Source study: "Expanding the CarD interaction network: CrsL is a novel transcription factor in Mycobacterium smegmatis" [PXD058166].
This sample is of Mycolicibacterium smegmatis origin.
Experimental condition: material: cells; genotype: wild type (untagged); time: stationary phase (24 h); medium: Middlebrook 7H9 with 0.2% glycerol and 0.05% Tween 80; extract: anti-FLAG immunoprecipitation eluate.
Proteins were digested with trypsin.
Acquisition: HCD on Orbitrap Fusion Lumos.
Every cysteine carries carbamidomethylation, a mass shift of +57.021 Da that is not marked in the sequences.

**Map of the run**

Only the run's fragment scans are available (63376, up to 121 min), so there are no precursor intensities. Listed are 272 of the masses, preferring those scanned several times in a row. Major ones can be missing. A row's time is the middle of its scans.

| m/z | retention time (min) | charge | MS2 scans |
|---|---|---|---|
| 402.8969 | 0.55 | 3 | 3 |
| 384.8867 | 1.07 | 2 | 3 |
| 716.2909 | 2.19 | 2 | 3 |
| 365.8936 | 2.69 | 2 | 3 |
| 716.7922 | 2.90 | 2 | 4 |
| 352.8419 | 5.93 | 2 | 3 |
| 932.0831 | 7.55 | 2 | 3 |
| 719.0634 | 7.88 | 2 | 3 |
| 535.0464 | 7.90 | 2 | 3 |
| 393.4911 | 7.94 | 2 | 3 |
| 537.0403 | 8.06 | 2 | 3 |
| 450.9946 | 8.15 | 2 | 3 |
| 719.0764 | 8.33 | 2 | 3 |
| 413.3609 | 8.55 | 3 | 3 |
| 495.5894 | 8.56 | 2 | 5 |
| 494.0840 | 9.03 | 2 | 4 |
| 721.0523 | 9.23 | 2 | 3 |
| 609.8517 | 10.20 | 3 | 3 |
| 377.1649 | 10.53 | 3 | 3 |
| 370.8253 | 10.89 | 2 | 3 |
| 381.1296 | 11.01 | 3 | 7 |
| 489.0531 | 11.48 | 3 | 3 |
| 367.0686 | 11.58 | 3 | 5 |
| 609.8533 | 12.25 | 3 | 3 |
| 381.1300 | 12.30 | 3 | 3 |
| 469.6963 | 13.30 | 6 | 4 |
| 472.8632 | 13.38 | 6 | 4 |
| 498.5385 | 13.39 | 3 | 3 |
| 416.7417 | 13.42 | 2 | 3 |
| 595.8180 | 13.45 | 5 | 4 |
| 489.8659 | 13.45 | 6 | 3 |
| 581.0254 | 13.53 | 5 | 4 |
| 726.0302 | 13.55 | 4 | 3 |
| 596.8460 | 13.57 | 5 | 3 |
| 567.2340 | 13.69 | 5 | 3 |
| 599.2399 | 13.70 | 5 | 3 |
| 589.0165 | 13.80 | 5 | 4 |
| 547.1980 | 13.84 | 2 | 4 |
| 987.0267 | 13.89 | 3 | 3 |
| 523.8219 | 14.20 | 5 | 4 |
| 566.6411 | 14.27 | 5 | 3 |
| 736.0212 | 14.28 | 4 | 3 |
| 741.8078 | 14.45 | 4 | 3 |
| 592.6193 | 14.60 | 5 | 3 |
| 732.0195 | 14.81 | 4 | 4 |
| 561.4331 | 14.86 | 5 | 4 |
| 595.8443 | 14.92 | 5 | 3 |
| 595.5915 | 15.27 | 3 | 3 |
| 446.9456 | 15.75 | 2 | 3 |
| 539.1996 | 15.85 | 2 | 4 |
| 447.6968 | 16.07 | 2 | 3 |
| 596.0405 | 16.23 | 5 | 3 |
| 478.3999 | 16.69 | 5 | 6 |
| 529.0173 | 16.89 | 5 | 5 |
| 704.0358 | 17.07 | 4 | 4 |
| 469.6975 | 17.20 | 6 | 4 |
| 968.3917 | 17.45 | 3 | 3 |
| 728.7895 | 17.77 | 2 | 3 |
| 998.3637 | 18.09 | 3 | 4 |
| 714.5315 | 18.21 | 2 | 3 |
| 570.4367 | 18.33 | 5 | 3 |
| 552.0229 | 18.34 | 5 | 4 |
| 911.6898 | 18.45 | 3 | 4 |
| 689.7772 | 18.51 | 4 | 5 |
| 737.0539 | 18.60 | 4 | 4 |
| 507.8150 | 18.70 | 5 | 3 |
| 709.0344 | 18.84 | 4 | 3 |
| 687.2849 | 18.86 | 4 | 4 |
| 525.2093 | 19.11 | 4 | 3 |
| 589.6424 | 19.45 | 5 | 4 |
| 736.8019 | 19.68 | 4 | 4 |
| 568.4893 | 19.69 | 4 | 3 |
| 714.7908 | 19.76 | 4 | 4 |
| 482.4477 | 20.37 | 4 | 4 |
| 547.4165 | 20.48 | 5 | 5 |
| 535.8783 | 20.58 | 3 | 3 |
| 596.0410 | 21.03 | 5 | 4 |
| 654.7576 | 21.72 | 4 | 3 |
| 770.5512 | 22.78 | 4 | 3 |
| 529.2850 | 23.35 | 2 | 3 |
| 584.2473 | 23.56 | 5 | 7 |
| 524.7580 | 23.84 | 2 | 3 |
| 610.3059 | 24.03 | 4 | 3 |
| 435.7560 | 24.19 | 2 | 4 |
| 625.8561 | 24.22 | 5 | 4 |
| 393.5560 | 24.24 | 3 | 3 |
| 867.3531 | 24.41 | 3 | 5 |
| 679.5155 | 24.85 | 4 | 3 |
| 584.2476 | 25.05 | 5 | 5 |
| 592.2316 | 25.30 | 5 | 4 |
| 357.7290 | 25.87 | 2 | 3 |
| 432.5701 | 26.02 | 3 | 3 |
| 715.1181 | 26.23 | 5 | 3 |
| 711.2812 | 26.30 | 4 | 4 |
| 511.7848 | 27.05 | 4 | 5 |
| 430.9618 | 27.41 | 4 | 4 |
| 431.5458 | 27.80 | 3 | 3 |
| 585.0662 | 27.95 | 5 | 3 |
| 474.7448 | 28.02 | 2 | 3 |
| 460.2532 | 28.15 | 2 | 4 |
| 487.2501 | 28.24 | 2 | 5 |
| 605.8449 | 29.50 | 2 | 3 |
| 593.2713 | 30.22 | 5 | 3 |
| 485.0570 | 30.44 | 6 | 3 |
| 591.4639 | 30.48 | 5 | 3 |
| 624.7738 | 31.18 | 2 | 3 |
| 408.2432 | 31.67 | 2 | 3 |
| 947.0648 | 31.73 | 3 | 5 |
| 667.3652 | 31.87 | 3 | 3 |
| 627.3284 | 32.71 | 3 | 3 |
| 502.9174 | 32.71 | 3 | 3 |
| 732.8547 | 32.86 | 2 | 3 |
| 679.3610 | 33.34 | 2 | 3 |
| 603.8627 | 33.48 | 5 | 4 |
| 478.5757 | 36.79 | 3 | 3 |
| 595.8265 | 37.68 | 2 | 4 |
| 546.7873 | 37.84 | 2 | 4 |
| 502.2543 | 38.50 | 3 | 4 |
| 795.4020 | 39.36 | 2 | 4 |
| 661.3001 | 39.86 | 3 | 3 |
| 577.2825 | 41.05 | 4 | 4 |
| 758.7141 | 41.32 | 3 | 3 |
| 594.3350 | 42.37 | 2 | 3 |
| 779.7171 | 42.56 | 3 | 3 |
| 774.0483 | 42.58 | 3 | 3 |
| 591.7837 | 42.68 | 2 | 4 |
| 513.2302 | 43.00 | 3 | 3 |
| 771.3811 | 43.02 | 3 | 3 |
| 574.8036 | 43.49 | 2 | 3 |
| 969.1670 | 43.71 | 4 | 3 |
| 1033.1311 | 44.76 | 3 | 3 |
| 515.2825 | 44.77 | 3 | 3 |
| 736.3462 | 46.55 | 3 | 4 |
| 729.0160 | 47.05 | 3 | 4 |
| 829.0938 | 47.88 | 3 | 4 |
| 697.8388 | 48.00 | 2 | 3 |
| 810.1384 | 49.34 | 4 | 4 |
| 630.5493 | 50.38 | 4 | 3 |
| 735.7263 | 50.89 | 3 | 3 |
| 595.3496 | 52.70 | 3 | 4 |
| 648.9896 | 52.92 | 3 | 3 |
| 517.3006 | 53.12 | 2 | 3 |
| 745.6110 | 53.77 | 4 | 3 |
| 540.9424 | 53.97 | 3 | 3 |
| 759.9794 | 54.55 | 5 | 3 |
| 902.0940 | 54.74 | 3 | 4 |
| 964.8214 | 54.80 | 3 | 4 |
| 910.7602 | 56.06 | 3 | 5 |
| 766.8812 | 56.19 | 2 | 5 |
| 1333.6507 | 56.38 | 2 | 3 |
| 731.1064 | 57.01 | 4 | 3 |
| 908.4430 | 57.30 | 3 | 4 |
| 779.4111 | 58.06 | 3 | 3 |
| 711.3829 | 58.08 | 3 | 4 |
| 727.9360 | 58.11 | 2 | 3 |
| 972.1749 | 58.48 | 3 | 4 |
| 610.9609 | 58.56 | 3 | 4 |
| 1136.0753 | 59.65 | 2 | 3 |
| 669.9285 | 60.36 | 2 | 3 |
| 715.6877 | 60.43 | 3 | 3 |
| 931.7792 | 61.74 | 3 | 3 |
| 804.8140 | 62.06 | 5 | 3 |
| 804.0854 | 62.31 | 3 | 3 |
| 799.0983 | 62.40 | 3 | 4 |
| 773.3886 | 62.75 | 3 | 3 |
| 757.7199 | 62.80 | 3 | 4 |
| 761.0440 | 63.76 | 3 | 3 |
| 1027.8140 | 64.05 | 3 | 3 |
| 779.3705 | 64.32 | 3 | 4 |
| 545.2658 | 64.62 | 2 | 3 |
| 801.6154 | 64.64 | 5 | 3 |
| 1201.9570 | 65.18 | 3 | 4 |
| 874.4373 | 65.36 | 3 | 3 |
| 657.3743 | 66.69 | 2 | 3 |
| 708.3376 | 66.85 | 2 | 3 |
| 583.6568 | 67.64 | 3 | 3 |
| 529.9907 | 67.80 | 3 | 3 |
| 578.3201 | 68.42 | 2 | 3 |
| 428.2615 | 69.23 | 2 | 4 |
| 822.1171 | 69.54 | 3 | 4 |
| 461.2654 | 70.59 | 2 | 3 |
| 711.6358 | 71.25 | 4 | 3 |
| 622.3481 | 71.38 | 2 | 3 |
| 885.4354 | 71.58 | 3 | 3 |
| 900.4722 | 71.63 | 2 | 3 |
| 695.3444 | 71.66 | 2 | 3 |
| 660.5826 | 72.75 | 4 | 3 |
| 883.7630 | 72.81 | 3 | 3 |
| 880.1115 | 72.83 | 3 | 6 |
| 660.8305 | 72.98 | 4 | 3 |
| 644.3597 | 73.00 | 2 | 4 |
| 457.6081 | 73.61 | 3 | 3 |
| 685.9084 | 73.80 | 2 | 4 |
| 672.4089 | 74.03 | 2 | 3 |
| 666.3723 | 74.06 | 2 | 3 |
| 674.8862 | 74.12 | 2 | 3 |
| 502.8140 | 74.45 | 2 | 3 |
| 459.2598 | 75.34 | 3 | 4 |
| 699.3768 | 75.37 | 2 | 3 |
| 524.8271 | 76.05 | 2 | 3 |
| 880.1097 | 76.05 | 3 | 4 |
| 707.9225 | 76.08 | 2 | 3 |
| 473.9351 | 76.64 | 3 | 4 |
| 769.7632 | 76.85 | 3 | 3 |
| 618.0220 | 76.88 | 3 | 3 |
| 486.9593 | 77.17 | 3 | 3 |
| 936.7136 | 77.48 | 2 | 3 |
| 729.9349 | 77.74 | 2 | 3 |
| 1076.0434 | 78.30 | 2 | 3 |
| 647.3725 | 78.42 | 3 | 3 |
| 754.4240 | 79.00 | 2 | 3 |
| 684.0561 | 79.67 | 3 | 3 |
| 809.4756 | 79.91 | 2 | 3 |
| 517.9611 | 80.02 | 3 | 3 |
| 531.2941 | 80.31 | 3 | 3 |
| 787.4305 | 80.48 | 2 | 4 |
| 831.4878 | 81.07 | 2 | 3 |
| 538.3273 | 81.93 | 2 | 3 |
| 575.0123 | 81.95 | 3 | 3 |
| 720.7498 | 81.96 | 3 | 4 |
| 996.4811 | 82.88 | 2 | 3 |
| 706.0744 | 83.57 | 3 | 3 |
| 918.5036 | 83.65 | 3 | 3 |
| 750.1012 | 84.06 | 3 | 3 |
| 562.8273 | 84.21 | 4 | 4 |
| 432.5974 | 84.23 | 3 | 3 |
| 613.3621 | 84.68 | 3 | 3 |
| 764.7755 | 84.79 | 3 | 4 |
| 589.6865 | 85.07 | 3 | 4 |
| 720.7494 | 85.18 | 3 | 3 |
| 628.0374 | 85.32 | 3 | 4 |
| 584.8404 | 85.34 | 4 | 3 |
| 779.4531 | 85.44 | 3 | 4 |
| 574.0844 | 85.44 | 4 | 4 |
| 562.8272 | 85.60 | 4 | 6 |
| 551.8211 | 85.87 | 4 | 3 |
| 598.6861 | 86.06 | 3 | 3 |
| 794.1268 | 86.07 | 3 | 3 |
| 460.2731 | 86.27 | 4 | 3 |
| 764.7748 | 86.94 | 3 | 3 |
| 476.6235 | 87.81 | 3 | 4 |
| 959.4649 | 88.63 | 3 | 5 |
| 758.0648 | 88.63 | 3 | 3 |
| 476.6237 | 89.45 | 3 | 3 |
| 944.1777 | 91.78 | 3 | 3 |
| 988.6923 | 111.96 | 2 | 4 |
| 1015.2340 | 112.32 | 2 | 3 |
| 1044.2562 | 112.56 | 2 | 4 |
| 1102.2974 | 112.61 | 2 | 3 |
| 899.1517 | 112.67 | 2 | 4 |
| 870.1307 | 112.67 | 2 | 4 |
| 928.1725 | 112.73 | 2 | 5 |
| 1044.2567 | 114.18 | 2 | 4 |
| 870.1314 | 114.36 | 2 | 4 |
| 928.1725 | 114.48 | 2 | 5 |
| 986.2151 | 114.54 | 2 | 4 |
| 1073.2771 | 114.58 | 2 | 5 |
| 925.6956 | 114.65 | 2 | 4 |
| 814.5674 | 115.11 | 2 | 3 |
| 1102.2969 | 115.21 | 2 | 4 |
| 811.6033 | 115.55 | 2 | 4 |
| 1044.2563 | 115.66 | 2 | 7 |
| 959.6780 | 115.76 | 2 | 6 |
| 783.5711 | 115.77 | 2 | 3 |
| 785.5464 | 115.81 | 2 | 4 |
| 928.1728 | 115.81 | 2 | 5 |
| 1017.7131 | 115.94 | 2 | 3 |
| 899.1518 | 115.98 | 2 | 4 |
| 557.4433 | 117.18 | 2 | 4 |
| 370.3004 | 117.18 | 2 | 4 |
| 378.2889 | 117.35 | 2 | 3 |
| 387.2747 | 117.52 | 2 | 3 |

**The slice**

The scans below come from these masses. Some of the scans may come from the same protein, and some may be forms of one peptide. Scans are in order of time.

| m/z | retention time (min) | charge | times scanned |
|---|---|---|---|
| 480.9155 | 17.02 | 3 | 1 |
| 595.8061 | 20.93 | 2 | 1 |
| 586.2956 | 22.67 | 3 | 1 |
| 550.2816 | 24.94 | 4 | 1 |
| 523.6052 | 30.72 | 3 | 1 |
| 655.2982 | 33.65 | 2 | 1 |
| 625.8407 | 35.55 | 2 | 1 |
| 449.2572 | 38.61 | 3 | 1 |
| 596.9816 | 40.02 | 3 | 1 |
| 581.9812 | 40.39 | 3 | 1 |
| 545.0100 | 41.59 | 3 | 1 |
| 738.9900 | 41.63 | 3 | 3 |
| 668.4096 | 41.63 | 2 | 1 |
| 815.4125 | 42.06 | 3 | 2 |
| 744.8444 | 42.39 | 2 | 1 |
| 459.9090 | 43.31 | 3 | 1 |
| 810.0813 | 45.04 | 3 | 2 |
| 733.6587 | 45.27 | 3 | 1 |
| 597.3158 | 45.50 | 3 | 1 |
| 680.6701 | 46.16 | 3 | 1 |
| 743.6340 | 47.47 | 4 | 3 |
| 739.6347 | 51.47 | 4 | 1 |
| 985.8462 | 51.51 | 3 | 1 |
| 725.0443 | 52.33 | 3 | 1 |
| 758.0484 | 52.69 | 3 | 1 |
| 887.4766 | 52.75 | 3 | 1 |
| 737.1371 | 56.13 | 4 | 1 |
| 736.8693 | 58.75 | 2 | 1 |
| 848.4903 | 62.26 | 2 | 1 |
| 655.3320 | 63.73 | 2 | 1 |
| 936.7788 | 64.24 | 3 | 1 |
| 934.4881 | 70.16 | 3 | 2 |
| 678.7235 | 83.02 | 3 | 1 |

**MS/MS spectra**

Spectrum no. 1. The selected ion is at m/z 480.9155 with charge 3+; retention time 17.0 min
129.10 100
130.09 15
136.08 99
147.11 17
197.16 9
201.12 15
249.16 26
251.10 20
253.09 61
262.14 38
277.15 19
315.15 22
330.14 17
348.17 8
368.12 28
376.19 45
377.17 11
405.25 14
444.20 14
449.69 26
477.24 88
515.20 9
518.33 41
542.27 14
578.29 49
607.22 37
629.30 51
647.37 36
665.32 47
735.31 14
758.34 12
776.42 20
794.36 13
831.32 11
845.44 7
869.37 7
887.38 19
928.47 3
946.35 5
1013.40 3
Ion assignments:
mz,ion
136.08,imm Y
249.16,int. LY-28
277.15,int. LY
376.19,y3
405.25,b3
477.24,y4
518.33,b4
578.29,y5
647.37,b5
665.32,y6
776.42,b6
794.36,y7
845.44,b7-18
Peptide: KLYIEESTTNSR
Confidence: very high
Other candidates: nothing close

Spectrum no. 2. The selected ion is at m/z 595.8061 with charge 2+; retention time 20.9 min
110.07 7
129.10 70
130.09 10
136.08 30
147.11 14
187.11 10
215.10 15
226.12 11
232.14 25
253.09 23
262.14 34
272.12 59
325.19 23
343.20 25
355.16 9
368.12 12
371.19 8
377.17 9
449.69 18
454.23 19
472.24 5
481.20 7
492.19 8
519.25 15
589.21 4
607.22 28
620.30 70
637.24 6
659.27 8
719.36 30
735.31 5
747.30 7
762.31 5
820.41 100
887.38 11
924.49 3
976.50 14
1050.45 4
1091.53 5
Ion assignments:
mz,ion
187.11,a2
215.10,b2
232.14,y2
272.12,b3
343.20,a4
371.19,b4
454.23,b5-18
472.24,b5
519.25,y5
620.30,y6
719.36,y7
820.41,y8
976.50,y10
1091.53,y11
Peptide: VDGVTVTTADGR
Confidence: very high
Other candidates: nothing close

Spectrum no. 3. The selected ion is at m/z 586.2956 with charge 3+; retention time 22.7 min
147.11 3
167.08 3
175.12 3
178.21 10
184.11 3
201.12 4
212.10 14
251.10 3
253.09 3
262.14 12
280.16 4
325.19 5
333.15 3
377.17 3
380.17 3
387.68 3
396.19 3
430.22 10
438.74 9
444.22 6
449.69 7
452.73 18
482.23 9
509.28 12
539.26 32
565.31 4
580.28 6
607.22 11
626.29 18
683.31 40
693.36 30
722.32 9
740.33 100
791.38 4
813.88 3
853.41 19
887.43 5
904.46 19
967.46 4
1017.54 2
Ion assignments:
mz,ion
175.12,y1
184.11,int. PN-28
201.12,b2
212.10,int. PN
251.10,int. YS
325.19,int. PNL
333.15,y7-18^2
380.17,int. HNQ
444.22,b8-17^2
452.73,b8^2
482.23,y4
509.28,b9^2
539.26,y5
565.31,b5
626.29,y6
683.31,y7
693.36,b6
722.32,y8-18
740.33,y8
813.88,y16-17^2
853.41,y9
887.43,b8-17
904.46,b8
967.46,y10
1017.54,b9
Peptide: LSIHNQPNLGGSGGYSR
Confidence: very high
Other candidates: nothing close

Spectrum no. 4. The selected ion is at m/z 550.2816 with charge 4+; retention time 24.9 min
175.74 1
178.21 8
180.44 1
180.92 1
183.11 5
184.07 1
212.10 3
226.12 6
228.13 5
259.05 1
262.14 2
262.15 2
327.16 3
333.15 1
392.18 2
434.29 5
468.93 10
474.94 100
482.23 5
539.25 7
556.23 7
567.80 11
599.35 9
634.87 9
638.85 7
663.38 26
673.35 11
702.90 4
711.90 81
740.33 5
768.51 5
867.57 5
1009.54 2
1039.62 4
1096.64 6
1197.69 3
Against scan 3, this peptide measures about 441.23 Da heavier. Shared peaks include that scan's y4, y5 and y8. Moved by the same mass, divided by the ion's charge: that scan's b8^2 to 673.35 (b12^2 here).
Ion assignments:
mz,ion
262.15,y2
333.15,y7-18^2
482.23,y4
539.25,y5
567.80,b10^2
673.35,b12^2
740.33,y8
Peptide: LGDRLSIHNQPNLGGSGGYSR
Confidence: high
Other candidates: nothing close

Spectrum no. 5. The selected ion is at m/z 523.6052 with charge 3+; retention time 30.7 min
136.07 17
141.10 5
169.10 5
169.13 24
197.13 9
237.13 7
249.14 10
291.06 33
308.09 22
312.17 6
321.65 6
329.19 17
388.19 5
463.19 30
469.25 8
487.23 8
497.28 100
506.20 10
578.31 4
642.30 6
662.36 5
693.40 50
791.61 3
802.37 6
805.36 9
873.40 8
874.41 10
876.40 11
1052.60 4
Ion assignments:
mz,ion
136.07,imm Y
141.10,int. AP-28
169.10,int. AP
169.13,int. PV-28
197.13,int. PV
237.13,b2
249.14,y5^2
312.17,y3-17
321.65,b6^2
329.19,y3
487.23,b9^2
497.28,y5
642.30,b6
693.40,y7
805.36,b7
876.40,b8
Peptide: VHSAGW[Trp->Kynurenin]YAPVPAPGR
Confidence: high
Other candidates: nothing close

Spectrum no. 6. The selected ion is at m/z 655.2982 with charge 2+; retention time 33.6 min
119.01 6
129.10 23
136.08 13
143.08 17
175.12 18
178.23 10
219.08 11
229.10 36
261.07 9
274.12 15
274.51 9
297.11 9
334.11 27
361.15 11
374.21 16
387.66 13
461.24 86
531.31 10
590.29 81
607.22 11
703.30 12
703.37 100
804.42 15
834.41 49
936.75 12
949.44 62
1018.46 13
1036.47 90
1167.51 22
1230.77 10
Ion assignments:
mz,ion
143.08,b2
175.12,y1
219.08,int. MS
274.12,b3
334.11,int. MSD
361.15,b4
374.21,y3
461.24,y4
590.29,y5
607.22,b6
703.37,y6
834.41,y7
949.44,y8
1018.46,y9-18
1036.47,y9
1167.51,y10
Peptide: AAMSDMLESAQR
Confidence: very high
Other candidates: nothing close

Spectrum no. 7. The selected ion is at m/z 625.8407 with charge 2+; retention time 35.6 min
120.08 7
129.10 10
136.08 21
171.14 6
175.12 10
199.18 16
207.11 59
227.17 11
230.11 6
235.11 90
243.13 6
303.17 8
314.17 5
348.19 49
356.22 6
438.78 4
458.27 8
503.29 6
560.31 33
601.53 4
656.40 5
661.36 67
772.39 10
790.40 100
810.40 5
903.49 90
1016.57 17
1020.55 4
Ion assignments:
mz,ion
136.08,imm Y
175.12,y1
199.18,int. IL-28
207.11,a2
227.17,int. IL
235.11,b2
243.13,int. LE
348.19,b3
356.22,int. ILE
503.29,y4
560.31,y5
661.36,y6
772.39,y7-18
790.40,y7
903.49,y8
1016.57,y9
Peptide: AYILETGNITR
Confidence: very high
Other candidates: nothing close

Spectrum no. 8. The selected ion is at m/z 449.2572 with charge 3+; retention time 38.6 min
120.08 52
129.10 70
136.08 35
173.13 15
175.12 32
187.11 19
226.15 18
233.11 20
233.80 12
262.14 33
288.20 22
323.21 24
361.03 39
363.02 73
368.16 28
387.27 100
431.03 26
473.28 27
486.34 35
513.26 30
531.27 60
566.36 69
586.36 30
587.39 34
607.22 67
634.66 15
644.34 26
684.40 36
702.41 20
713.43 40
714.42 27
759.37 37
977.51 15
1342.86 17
Ion assignments:
mz,ion
175.12,y1
288.20,y2
387.27,y3
486.34,y4
513.26,b4-18
531.27,b4
587.39,y5
644.34,b5
684.40,y6-18
702.41,y6
759.37,b6
Peptide: RWSTLDTVVLR
Confidence: very high
Other candidates: nothing close

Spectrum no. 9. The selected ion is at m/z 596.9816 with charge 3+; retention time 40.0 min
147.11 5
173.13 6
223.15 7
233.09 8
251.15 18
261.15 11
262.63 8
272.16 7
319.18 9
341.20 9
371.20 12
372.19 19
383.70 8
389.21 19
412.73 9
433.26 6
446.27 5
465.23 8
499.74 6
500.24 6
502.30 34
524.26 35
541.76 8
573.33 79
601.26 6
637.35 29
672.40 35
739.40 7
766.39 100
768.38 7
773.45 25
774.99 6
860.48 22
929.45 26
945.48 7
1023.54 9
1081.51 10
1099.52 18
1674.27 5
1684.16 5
Ion assignments:
mz,ion
147.11,y1
223.15,a2
251.15,b2
261.15,y2
262.63,b4^2
272.16,int. TVA
319.18,b5^2
371.20,y3-18
372.19,y3-17
383.70,b6^2
389.21,y3
465.23,b7^2
499.74,b8-18^2
500.24,b8-18^2 isotope
502.30,y4
524.26,b4
573.33,y5
637.35,b5
672.40,y6
766.39,b6
773.45,y7
860.48,y8
929.45,b7
1023.54,y9
1099.52,b9-18
Peptide: HLLCLEYSTVAIQNK
Confidence: very high
Other candidates: nothing close

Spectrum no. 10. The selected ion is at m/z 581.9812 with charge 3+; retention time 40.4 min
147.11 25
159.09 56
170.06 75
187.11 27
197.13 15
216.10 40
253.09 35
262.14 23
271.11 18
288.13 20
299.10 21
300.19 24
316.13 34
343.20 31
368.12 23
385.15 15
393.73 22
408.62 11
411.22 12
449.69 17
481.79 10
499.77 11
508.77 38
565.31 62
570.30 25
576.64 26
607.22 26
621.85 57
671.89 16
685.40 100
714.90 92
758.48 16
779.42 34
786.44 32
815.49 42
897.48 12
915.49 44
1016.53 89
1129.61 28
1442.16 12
Ion assignments:
mz,ion
159.09,imm W
187.11,int. SV
288.13,a2
300.19,int. SVL
316.13,b2
343.20,y6^2
385.15,b3-18
393.73,y7^2
499.77,y9-18^2
508.77,y9^2
565.31,y10^2
621.85,y11^2
685.40,y6
714.90,y13^2
779.42,y14^2
786.44,y7
897.48,y8-18
915.49,y8
1016.53,y9
1129.61,y10
Peptide: WESVLLTETPEKVGR
Confidence: very high
Other candidates: nothing close

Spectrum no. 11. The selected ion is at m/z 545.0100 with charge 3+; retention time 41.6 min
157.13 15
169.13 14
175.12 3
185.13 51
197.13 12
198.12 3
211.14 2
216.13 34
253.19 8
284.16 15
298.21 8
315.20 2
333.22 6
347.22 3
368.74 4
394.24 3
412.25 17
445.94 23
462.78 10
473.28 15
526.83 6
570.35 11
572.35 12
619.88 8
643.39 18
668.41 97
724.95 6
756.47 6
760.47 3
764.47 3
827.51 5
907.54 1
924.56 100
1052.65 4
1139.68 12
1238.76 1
Ion assignments:
mz,ion
157.13,a2
169.13,int. PV-28
175.12,y1
185.13,b2
197.13,int. PV
198.12,int. SK-18
211.14,int. IP
216.13,int. SK
284.16,int. PVS
298.21,b3
315.20,int. VSK
412.25,int. PVSK
445.94,y13^3
462.78,y9^2
473.28,y4
526.83,y10^2
570.35,y11^2
572.35,y5
619.88,y12^2
643.39,y6
668.41,y13^2
724.95,y14^2
756.47,y7
760.47,y15^2
827.51,y8
907.54,y9-17
924.56,y9
1052.65,y10
1139.68,y11
1238.76,y12
Peptide: IAIPVSKPAIAVNLAR
Confidence: very high
Other candidates: nothing close

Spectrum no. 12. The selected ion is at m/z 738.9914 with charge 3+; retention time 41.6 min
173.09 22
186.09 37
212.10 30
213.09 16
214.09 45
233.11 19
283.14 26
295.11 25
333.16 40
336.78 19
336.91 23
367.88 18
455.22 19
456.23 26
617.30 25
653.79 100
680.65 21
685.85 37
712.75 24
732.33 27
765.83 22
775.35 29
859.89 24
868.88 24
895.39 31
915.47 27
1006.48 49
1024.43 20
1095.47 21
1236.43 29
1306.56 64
Ion assignments:
mz,ion
173.09,int. TA
186.09,b2
212.10,int. PN
283.14,int. APN
295.11,int. FM[Oxidation]
333.16,b3
617.30,y5
653.79,y11^2
732.33,y6
775.35,y14^2
895.39,y7
1024.43,y8
1095.47,y9
1306.56,y11
Peptide: ANFM[Oxidation]WTAAPNAEYDHDFAK
Confidence: very high
Other candidates: nothing close

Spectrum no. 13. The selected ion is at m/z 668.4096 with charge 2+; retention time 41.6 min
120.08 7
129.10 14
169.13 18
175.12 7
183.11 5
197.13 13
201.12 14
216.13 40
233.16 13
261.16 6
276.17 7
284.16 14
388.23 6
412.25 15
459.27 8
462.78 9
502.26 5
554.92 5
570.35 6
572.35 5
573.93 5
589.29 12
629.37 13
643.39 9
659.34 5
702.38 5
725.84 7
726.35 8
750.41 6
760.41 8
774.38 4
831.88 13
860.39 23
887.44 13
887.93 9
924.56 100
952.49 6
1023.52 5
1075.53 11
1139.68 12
Relative to scan 11, the neutral mass is about 297.20 Da lighter. Shared peaks include that scan's y1, y5, y6, y9, y9^2, y11 and y11^2.
Ion assignments:
mz,ion
169.13,a2
175.12,y1
197.13,b2
216.13,int. SK
284.16,b3
412.25,b4
462.78,y9^2
570.35,y11^2
572.35,y5
643.39,y6
924.56,y9
1139.68,y11
Peptide: PVSKPAIAVNLAR
Confidence: very high
Other candidates: nothing close

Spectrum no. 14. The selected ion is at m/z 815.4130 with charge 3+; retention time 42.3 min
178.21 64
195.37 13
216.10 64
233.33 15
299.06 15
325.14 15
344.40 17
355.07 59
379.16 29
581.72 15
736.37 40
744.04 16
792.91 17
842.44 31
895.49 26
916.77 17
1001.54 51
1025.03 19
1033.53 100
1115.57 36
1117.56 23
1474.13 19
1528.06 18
Ion assignments:
mz,ion
216.10,b2
379.16,b3
736.37,y14^2
792.91,y15^2
842.44,y16^2
1001.54,y20-64^2
1025.03,y20-17^2
1033.53,y20^2
Peptide: SQYPDAVVLPGATSLPPASDM[Oxidation]RR
Confidence: low
Other candidates: nothing close

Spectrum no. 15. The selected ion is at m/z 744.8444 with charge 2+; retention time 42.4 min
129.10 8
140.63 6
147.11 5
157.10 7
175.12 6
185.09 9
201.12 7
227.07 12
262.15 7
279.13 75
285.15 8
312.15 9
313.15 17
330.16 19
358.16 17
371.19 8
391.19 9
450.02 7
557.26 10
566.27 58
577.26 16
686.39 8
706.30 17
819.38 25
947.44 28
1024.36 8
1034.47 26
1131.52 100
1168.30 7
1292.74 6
Ion assignments:
mz,ion
157.10,int. PS-28
175.12,y1
185.09,int. PS
227.07,b2-18
262.15,y2
313.15,int. PSGA
330.16,a3
358.16,b3
371.19,int. GALE
391.19,y3
557.26,y11-18^2
566.27,y11^2
577.26,y5
706.30,y6
819.38,y7
947.44,y9
1034.47,y10
1131.52,y11
Peptide: [Acetyl]-SDIPSGALEADESR
Confidence: very high
Other candidates: nothing close

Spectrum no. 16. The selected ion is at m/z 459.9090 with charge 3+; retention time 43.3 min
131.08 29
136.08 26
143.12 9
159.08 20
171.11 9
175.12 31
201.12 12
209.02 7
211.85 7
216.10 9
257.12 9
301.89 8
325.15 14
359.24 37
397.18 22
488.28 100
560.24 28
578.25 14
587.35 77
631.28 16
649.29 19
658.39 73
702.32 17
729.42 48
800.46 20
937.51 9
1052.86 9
Ion assignments:
mz,ion
131.08,a2
136.08,imm Y
143.12,int. AV-28
159.08,b2
171.11,int. AV
175.12,y1
216.10,b3
257.12,int. AGAG
359.24,y3
397.18,b6-18
488.28,y4
560.24,b7-18
578.25,b7
587.35,y5
631.28,b8-18
649.29,b8
658.39,y6
702.32,b9-18
729.42,y7
800.46,y8
Peptide: SAGAGAYAAAVEALR
Confidence: very high
Other candidates: nothing close

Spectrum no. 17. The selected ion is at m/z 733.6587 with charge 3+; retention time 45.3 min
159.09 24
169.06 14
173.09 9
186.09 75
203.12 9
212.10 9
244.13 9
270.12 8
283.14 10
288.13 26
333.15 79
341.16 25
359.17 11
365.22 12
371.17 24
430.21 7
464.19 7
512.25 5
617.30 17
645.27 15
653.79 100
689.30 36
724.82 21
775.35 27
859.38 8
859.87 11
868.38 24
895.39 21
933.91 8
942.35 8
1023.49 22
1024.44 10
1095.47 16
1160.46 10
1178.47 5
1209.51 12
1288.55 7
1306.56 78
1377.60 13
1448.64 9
Compared with scan 12, this peptide measures about 16.00 Da lighter. Shared peaks include scan 12's b3, y5, y7, y8, y9, y11, y11^2 and y14^2.
Ion assignments:
mz,ion
159.09,imm W
169.06,b2-17
173.09,int. TA
186.09,b2
212.10,int. PN
244.13,int. TAA
270.12,int. WT-18
283.14,int. APN
288.13,int. WT
333.15,b3
341.16,int. WTA-18
359.17,int. WTA
365.22,y3
430.21,int. WTAA
464.19,b4
617.30,y5
645.27,y11-17^2
653.79,y11^2
689.30,y12^2
724.82,y13^2
775.35,y14^2
859.38,y15-18^2
859.87,y15-17^2
868.38,y15^2
895.39,y7
933.91,y16^2
1024.44,y8
1095.47,y9
1209.51,y10
1288.55,y11-18
1306.56,y11
1377.60,y12
1448.64,y13
Peptide: ANFMWTAAPNAEYDHDFAK
Confidence: very high
Other candidates: nothing close

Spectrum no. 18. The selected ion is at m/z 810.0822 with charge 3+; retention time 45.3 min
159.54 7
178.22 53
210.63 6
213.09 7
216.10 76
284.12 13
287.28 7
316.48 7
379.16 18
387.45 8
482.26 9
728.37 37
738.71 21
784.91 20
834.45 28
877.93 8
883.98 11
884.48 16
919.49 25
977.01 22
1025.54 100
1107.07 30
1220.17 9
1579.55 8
Ion assignments:
mz,ion
213.09,int. PD
216.10,b2
284.12,int. PDA
379.16,b3
482.26,int. PDAVV
728.37,y14^2
784.91,y15^2
834.45,y16^2
883.98,y17^2
884.48,y17^2 isotope
919.49,y18^2
977.01,y19^2
1025.54,y20^2
1107.07,y21^2
Peptide: SQYPDAVVLPGATSLPPASDMRR
Confidence: high
Other candidates: nothing close

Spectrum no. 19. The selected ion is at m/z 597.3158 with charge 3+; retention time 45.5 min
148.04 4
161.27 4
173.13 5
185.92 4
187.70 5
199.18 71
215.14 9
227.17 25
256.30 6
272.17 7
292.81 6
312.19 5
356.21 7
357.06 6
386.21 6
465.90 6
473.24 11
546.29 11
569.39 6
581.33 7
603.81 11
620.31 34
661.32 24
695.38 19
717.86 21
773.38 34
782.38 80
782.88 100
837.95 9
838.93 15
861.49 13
Ion assignments:
mz,ion
199.18,a2
227.17,b2
272.17,y2
356.21,b3
386.21,y3
473.24,y4
546.29,y9^2
603.81,y10^2
620.31,y5
661.32,y11^2
717.86,y12^2
773.38,y13-18^2
782.38,y13^2
782.88,y13^2 isotope
838.93,y14^2
861.49,y7
Peptide: LIEIDDTEKIFSNPR
Confidence: very high
Other candidates: nothing close

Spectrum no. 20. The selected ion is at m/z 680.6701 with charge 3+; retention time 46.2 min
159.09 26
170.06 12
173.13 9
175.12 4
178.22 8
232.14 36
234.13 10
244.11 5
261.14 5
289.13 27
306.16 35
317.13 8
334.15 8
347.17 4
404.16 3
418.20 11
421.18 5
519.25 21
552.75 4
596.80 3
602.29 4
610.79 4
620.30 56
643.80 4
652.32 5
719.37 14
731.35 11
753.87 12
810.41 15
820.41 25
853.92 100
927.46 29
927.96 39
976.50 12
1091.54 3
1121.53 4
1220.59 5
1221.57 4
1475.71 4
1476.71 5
Relative to scan 2, the neutral mass is about 849.39 Da heavier. The peaks in common include scan 2's y2, y5, y6, y7, y8, y10 and y11. Moved by the same mass: that scan's b4 to 1220.59 (b10 here).
Ion assignments:
mz,ion
159.09,imm W
175.12,y1
232.14,y2
306.16,a2
334.15,b2
347.17,y3
418.20,y4
421.18,b3
519.25,y5
552.75,b9-17^2
602.29,y6-18
610.79,b10^2
620.30,y6
652.32,b11-18^2
719.37,y7
753.87,y14^2
810.41,y15^2
820.41,y8
853.92,y16^2
927.46,y17^2
927.96,y17^2 isotope
976.50,y10
1091.54,y11
1220.59,b10
Peptide: WFSLCRVDGVTVTTADGR
Confidence: very high
Other candidates: nothing close

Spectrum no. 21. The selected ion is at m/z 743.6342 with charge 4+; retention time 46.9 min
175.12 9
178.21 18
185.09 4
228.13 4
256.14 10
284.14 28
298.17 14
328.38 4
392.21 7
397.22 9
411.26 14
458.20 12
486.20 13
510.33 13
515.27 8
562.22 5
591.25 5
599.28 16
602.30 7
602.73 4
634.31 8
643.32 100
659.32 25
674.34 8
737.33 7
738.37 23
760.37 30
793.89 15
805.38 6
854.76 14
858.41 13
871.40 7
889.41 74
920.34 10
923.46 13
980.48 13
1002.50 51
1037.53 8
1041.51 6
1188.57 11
Ion assignments:
mz,ion
175.12,y1
185.09,b2
298.17,b3
411.26,b4
510.33,b5
674.34,y6
738.37,y13^2
793.89,y14-18^2
805.38,y7
858.41,y15-17^2
923.46,y16^2
980.48,y17^2
1041.51,y9
Peptide: SPILVGGQM[Oxidation]LNLQEPSHLHVMGEVVDR
Confidence: high
Other candidates: nothing close
Apparently also in the isolation window: SDPWIETGSGPWR, charge 2, m/z 744.35; its peaks: b4 486.20, y4 515.27, b5 599.28, y5 602.30, y6 659.32, y7 760.37, y8 889.41, y9 1002.50, y10 1188.57

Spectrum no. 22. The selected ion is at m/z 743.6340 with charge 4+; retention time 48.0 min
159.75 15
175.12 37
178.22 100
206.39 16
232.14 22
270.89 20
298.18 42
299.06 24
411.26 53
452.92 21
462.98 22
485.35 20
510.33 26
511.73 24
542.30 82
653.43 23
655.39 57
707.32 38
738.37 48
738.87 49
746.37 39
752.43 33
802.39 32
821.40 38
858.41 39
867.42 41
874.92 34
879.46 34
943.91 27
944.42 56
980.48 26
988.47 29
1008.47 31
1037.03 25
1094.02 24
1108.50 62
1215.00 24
Same precursor as scan 21. A modification may sit on another residue here, which would move the fragments between the two sites. Shared peaks include scan 21's b3, b4, b5 and y1.
Ion assignments:
mz,ion
175.12,y1
298.18,b3
411.26,b4
510.33,b5
746.37,y13^2
752.43,b8
802.39,y21^3
874.92,y15^2
988.47,y17^2
Peptide: SPILVGGQMLNLQEPSHLHVM[Oxidation]GEVVDR
Confidence: moderate
Other candidates: SPILVGGQM[Oxidation]LNLQEPSHLHVMGEVVDR - very low
Positional isomers that this scan does not fully resolve.

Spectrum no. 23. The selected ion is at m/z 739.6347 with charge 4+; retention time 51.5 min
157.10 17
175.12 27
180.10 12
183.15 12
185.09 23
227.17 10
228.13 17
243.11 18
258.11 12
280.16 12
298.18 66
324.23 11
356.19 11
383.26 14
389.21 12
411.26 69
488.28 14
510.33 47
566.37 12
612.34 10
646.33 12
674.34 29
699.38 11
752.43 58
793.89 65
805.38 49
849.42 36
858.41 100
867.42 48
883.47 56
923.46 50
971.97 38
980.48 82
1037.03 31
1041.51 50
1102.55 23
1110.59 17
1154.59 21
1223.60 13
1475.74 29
Compared with scan 21, this peptide measures about 16.00 Da lighter. Recurring here: scan 21's b4, b5, y1, y6, y7, y9, y16^2 and y17^2.
Ion assignments:
mz,ion
157.10,a2
175.12,y1
185.09,b2
227.17,int. IL
228.13,int. LN
243.11,int. GGQ
258.11,int. QE
280.16,b3-18
298.18,b3
324.23,int. PIL
356.19,int. NLQ
383.26,a4
389.21,y3
411.26,b4
488.28,y4
510.33,b5
646.33,y11^2
674.34,y6
752.43,b8
793.89,y14-18^2
805.38,y7
858.41,y15-17^2
883.47,b9
923.46,y16^2
971.97,y17-17^2
980.48,y17^2
1037.03,y18^2
1041.51,y9
1102.55,y19^2
1110.59,b11
1154.59,y10
1223.60,y22^2
1475.74,y13
Peptide: SPILVGGQMLNLQEPSHLHVMGEVVDR
Confidence: high
Other candidates: PSILVGGQMLNLQEPSHLHVMGEVVDR - very low
Two adjacent residues could be the other way round.

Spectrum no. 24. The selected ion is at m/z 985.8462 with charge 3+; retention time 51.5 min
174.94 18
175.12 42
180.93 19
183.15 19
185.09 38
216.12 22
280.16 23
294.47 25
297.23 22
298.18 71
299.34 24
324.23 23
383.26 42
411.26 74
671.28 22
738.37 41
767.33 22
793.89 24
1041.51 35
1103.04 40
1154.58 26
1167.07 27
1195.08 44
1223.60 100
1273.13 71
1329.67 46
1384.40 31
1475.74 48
The same neutral mass as scan 23, in a different charge state and at about the same time. Recurring here: scan 23's b2, b3, b4, y1, y9, y10, y13 and y22^2.
Ion assignments:
mz,ion
175.12,y1
185.09,b2
280.16,b3-18
298.18,b3
324.23,int. PIL
383.26,a4
411.26,b4
738.37,y13^2
793.89,y14-18^2
1041.51,y9
1154.58,y10
1195.08,y21^2
1223.60,y22^2
1273.13,y23^2
1329.67,y24^2
1475.74,y13
Peptide: SPILVGGQMLNLQEPSHLHVMGEVVDR
Confidence: high
Other candidates: nothing close

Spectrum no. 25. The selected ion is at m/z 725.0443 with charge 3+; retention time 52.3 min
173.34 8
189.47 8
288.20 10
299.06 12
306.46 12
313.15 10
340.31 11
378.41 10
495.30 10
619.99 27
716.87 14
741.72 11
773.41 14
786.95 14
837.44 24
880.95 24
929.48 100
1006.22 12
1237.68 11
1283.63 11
Ion assignments:
mz,ion
313.15,int. PSGA
619.99,y18^3
716.87,y13^2
773.41,y14^2
837.44,y16^2
880.95,y17^2
929.48,y18^2
Peptide: SDIPSGALEADESRAVSLLSR
Confidence: high
Other candidates: nothing close

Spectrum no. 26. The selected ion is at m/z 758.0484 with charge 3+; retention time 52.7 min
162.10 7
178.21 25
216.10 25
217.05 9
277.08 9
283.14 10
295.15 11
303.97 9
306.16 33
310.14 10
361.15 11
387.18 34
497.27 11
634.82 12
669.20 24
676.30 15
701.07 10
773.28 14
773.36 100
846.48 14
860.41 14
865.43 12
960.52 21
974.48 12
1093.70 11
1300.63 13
Ion assignments:
mz,ion
216.10,b2
306.16,y2
361.15,b3-18
387.18,y7^2
773.36,y7
860.41,b8
Peptide: SQYPDAVVLPGATSLPPASDMR
Confidence: low
Other candidates: nothing close

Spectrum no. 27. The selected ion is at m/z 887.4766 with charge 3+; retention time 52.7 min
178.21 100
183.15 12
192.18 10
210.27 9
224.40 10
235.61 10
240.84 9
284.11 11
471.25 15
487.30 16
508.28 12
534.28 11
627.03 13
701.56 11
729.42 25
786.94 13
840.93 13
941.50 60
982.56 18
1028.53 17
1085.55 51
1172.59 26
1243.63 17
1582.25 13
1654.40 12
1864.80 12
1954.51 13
Ion assignments:
mz,ion
471.25,y9^2
487.30,y5
508.28,int. PPIEA
534.28,y11-18^2
729.42,y7
941.50,y9
1028.53,y10
1085.55,y11
1172.59,y12
1243.63,y13
Peptide: KIPINVCVGPPIEASGSPDELGAALR
Confidence: high
Other candidates: nothing close

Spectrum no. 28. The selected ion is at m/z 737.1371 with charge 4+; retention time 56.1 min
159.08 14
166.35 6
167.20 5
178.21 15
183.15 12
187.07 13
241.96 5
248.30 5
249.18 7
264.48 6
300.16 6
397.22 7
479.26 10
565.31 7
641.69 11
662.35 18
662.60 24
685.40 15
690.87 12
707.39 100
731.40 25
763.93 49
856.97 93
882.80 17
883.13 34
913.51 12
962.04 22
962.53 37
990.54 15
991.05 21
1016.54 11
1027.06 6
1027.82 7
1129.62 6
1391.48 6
Compared with scan 10, the neutral mass is about 1201.60 Da heavier. Shared peaks include scan 10's y6, y9, y10 and y10^2.
Ion assignments:
mz,ion
159.08,a2
187.07,b2
300.16,b3
565.31,y10^2
662.35,y23^4
662.60,y23^4 isotope
685.40,y6
882.80,y23^3
883.13,y23^3 isotope
1016.54,y9
1129.62,y10
Peptide: DALPM[Oxidation]LTSTQKWESVLLTETPEKVGR
Confidence: low
Other candidates: nothing close

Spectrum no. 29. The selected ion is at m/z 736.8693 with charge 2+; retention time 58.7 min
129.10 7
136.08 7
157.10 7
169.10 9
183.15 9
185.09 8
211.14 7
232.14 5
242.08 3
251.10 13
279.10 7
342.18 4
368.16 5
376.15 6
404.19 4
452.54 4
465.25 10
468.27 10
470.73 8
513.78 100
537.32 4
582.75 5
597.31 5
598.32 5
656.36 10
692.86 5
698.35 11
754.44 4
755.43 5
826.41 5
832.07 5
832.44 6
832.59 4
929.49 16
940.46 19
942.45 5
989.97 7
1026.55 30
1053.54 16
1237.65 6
Ion assignments:
mz,ion
136.08,imm Y
169.10,int. PA
251.10,a2
279.10,b2
376.15,b3
465.25,y8^2
513.78,y9^2
832.44,y7
929.49,y8
1026.55,y9
Peptide: DYPAPPGAFWVPR
Confidence: high
Other candidates: nothing close

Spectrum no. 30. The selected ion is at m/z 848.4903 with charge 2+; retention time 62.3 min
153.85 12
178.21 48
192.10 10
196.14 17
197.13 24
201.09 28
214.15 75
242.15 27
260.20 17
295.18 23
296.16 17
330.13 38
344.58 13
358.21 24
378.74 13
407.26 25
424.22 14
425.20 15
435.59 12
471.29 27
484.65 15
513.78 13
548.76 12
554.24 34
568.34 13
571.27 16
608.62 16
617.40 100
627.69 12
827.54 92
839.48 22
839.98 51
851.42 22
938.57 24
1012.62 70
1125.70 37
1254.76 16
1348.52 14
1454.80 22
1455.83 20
Ion assignments:
mz,ion
201.09,int. AE
214.15,a2
242.15,b2
260.20,y2
295.18,b3-18
296.16,b3-17
330.13,int. AEE
358.21,int. PLF
407.26,y3
424.22,b4-18
425.20,b4-17
471.29,int. LPLF
554.24,b5-17
568.34,int. PLPLF
571.27,b5
617.40,y5
827.54,y7
839.48,precursor-18^2
839.98,precursor-17^2
851.42,b8-18
938.57,y8-17
1012.62,y9
1125.70,y10
Peptide: QIAEELGQPLPLFIK
Confidence: very high
Other candidates: nothing close

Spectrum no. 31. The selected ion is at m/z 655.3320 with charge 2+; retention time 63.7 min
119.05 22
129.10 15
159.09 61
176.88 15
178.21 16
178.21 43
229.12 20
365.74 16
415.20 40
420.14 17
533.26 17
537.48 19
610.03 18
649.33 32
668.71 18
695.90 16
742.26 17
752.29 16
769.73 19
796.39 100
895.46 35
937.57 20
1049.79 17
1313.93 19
Ion assignments:
mz,ion
159.09,imm W
229.12,b2
415.20,b3
649.33,y5
796.39,y6
895.46,y7
Peptide: LDWVFETFPR
Confidence: high
Other candidates: nothing close

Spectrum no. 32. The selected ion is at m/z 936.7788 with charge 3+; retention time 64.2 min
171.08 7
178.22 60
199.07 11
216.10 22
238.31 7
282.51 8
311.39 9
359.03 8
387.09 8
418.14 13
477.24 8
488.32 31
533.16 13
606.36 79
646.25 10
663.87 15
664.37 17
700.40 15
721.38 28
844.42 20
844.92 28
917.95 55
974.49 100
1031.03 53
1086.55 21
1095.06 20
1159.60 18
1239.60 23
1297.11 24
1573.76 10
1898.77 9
Ion assignments:
mz,ion
199.07,b2-17
216.10,b2
418.14,int. CEQ
488.32,y4
533.16,int. DCEQ
606.36,y10^2
663.87,y11^2
664.37,y11^2 isotope
700.40,y6
721.38,y12^2
844.42,y14^2
844.92,y14^2 isotope
917.95,y15^2
974.49,y16^2
1031.03,y17^2
1086.55,y18-17^2
1095.06,y18^2
1159.60,y19^2
1239.60,y20^2
1297.11,y21^2
Peptide: NTDCEQILFMDDDIRIEPDSILR
Confidence: very high
Other candidates: nothing close

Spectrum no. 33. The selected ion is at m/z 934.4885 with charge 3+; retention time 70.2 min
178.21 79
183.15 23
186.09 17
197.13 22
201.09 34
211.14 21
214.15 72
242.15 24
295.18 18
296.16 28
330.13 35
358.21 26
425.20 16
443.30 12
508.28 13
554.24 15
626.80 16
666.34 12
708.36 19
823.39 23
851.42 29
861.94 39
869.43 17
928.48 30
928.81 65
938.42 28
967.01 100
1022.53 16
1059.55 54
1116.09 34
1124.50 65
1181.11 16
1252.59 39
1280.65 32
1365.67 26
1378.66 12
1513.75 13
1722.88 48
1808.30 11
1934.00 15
Compared with scan 30, this peptide measures about 1105.48 Da heavier. The peaks in common include scan 30's b2. Moved by the same mass: scan 30's y2 to 1365.67 (y11 here), y5 to 1722.88 (y14 here).
Ion assignments:
mz,ion
183.15,int. PL-28
186.09,int. GQ
201.09,int. AE
211.14,int. PL
214.15,a2
242.15,b2
295.18,b3-18
296.16,b3-17
330.13,int. AEE
358.21,int. PLF
425.20,b4-17
508.28,y4
554.24,b5-17
626.80,y10^2
666.34,b6-18
708.36,y6
823.39,y7
851.42,b8-18
861.94,y14^2
869.43,b8
928.48,precursor-18^3
928.81,precursor-17^3
938.42,y8
967.01,y16^2
1022.53,y17-17^2
1059.55,y18^2
1116.09,y19^2
1124.50,y9
1252.59,y10
1280.65,y22^2
1365.67,y11
1722.88,y14
Peptide: QIAEELGQPLPLFIKWDDAEYGLR
Confidence: very high
Other candidates: nothing close

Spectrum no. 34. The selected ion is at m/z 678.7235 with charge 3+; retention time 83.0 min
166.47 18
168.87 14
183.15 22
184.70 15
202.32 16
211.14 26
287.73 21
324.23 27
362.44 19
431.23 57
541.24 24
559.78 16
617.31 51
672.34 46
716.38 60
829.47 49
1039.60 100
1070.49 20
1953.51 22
Ion assignments:
mz,ion
183.15,int. PI-28
211.14,int. PI
324.23,int. PII
431.23,y4
617.31,y5
672.34,b7
716.38,y6
829.47,y7
1039.60,y9
Peptide: MALEAGVPIIPLIVWGAQR
Confidence: high
Other candidates: nothing close

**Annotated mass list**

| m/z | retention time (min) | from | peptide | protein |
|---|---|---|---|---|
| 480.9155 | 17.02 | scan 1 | KLYIEESTTNSR | glfT2 |
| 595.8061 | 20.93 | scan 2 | VDGVTVTTADGR | glfT2 |
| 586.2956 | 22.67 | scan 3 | LSIHNQPNLGGSGGYSR | glfT2 |
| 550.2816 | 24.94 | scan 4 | LGDRLSIHNQPNLGGSGGYSR | glfT2 |
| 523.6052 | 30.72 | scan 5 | VHSAGW[Trp->Kynurenin]YAPVPAPGR | glfT2 |
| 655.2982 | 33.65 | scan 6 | AAMSDMLESAQR | Phospholipid/glycerol acyltransferase (I7GFR2) |
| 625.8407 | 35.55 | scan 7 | AYILETGNITR | Branched-chain amino acid ABC transporter ATP-binding protein (A0QXC4) |
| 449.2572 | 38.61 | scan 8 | RWSTLDTVVLR | glfT2 |
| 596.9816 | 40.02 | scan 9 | HLLCLEYSTVAIQNK | glfT2 |
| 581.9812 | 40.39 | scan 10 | WESVLLTETPEKVGR | glfT2 |
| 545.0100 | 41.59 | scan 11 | IAIPVSKPAIAVNLAR | glfT2 |
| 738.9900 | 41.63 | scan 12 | ANFM[Oxidation]WTAAPNAEYDHDFAK | glfT2 |
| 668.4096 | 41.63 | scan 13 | PVSKPAIAVNLAR | glfT2 |
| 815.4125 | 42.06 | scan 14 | SQYPDAVVLPGATSLPPASDM[Oxidation]RR (uncertain) | glfT2, if the peptide is right |
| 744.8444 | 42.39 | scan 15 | [Acetyl]-SDIPSGALEADESR | glfT2 |
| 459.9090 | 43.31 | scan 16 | SAGAGAYAAAVEALR | Phospholipid/glycerol acyltransferase (I7GFR2) |
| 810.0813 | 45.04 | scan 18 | SQYPDAVVLPGATSLPPASDMRR | glfT2 |
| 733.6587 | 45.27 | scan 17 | ANFMWTAAPNAEYDHDFAK | glfT2 |
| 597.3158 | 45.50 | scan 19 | LIEIDDTEKIFSNPR | pstB |
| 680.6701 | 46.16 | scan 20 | WFSLCRVDGVTVTTADGR | glfT2 |
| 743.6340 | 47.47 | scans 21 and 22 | SPILVGGQM[Oxidation]LNLQEPSHLHVMGEVVDR | glfT2 |
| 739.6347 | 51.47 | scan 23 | SPILVGGQMLNLQEPSHLHVMGEVVDR | glfT2 |
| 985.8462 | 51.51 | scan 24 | SPILVGGQMLNLQEPSHLHVMGEVVDR | glfT2 |
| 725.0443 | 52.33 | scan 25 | SDIPSGALEADESRAVSLLSR | glfT2 |
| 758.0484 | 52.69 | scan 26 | SQYPDAVVLPGATSLPPASDMR (uncertain) | glfT2, if the peptide is right |
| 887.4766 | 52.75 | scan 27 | KIPINVCVGPPIEASGSPDELGAALR | Phospholipid/glycerol acyltransferase (I7GFR2) |
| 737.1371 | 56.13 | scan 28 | DALPM[Oxidation]LTSTQKWESVLLTETPEKVGR (uncertain) | glfT2, if the peptide is right |
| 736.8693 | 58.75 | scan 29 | DYPAPPGAFWVPR | Phospholipid/glycerol acyltransferase (I7GFR2) |
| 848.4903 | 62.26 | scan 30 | QIAEELGQPLPLFIK | glfT2 |
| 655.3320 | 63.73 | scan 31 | LDWVFETFPR | Branched-chain amino acid ABC transporter ATP-binding protein (A0QXC4) |
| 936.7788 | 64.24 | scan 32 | NTDCEQILFMDDDIRIEPDSILR | glfT2 |
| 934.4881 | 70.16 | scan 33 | QIAEELGQPLPLFIKWDDAEYGLR | glfT2 |
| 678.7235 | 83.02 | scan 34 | MALEAGVPIIPLIVWGAQR | Phospholipid/glycerol acyltransferase (I7GFR2) |

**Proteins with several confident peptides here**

- Scans 1, 2, 3, 4, 5, 8, 9, 10, 11, 12, 13, 15, 17, 18, 20, 21, 22, 23, 24, 25, 30, 32 and 33: 19 peptides of Galactofuranosyltransferase GlfT2 (glfT2, A0R628). These scans cover residues 2-22, 36-47, 81-91, 156-170, 229-249, 257-279, 289-334, 367-390, 455-469, 497-519, 522-537, 565-582 and 632-646 of its 646 residues. Scans 14, 26 and 28 may belong here too.
- Scans 6, 16, 27, 29 and 34: 5 peptides of Phospholipid/glycerol acyltransferase (MSMEI_6240, I7GFR2). These scans cover residues 92-106, 135-153 and 167-217 of its 253 residues.
- Scans 7 and 31: 2 peptides of Branched-chain amino acid ABC transporter ATP-binding protein (MSMEG_3251, A0QXC4). These scans cover residues 127-136 and 217-227 of its 248 residues.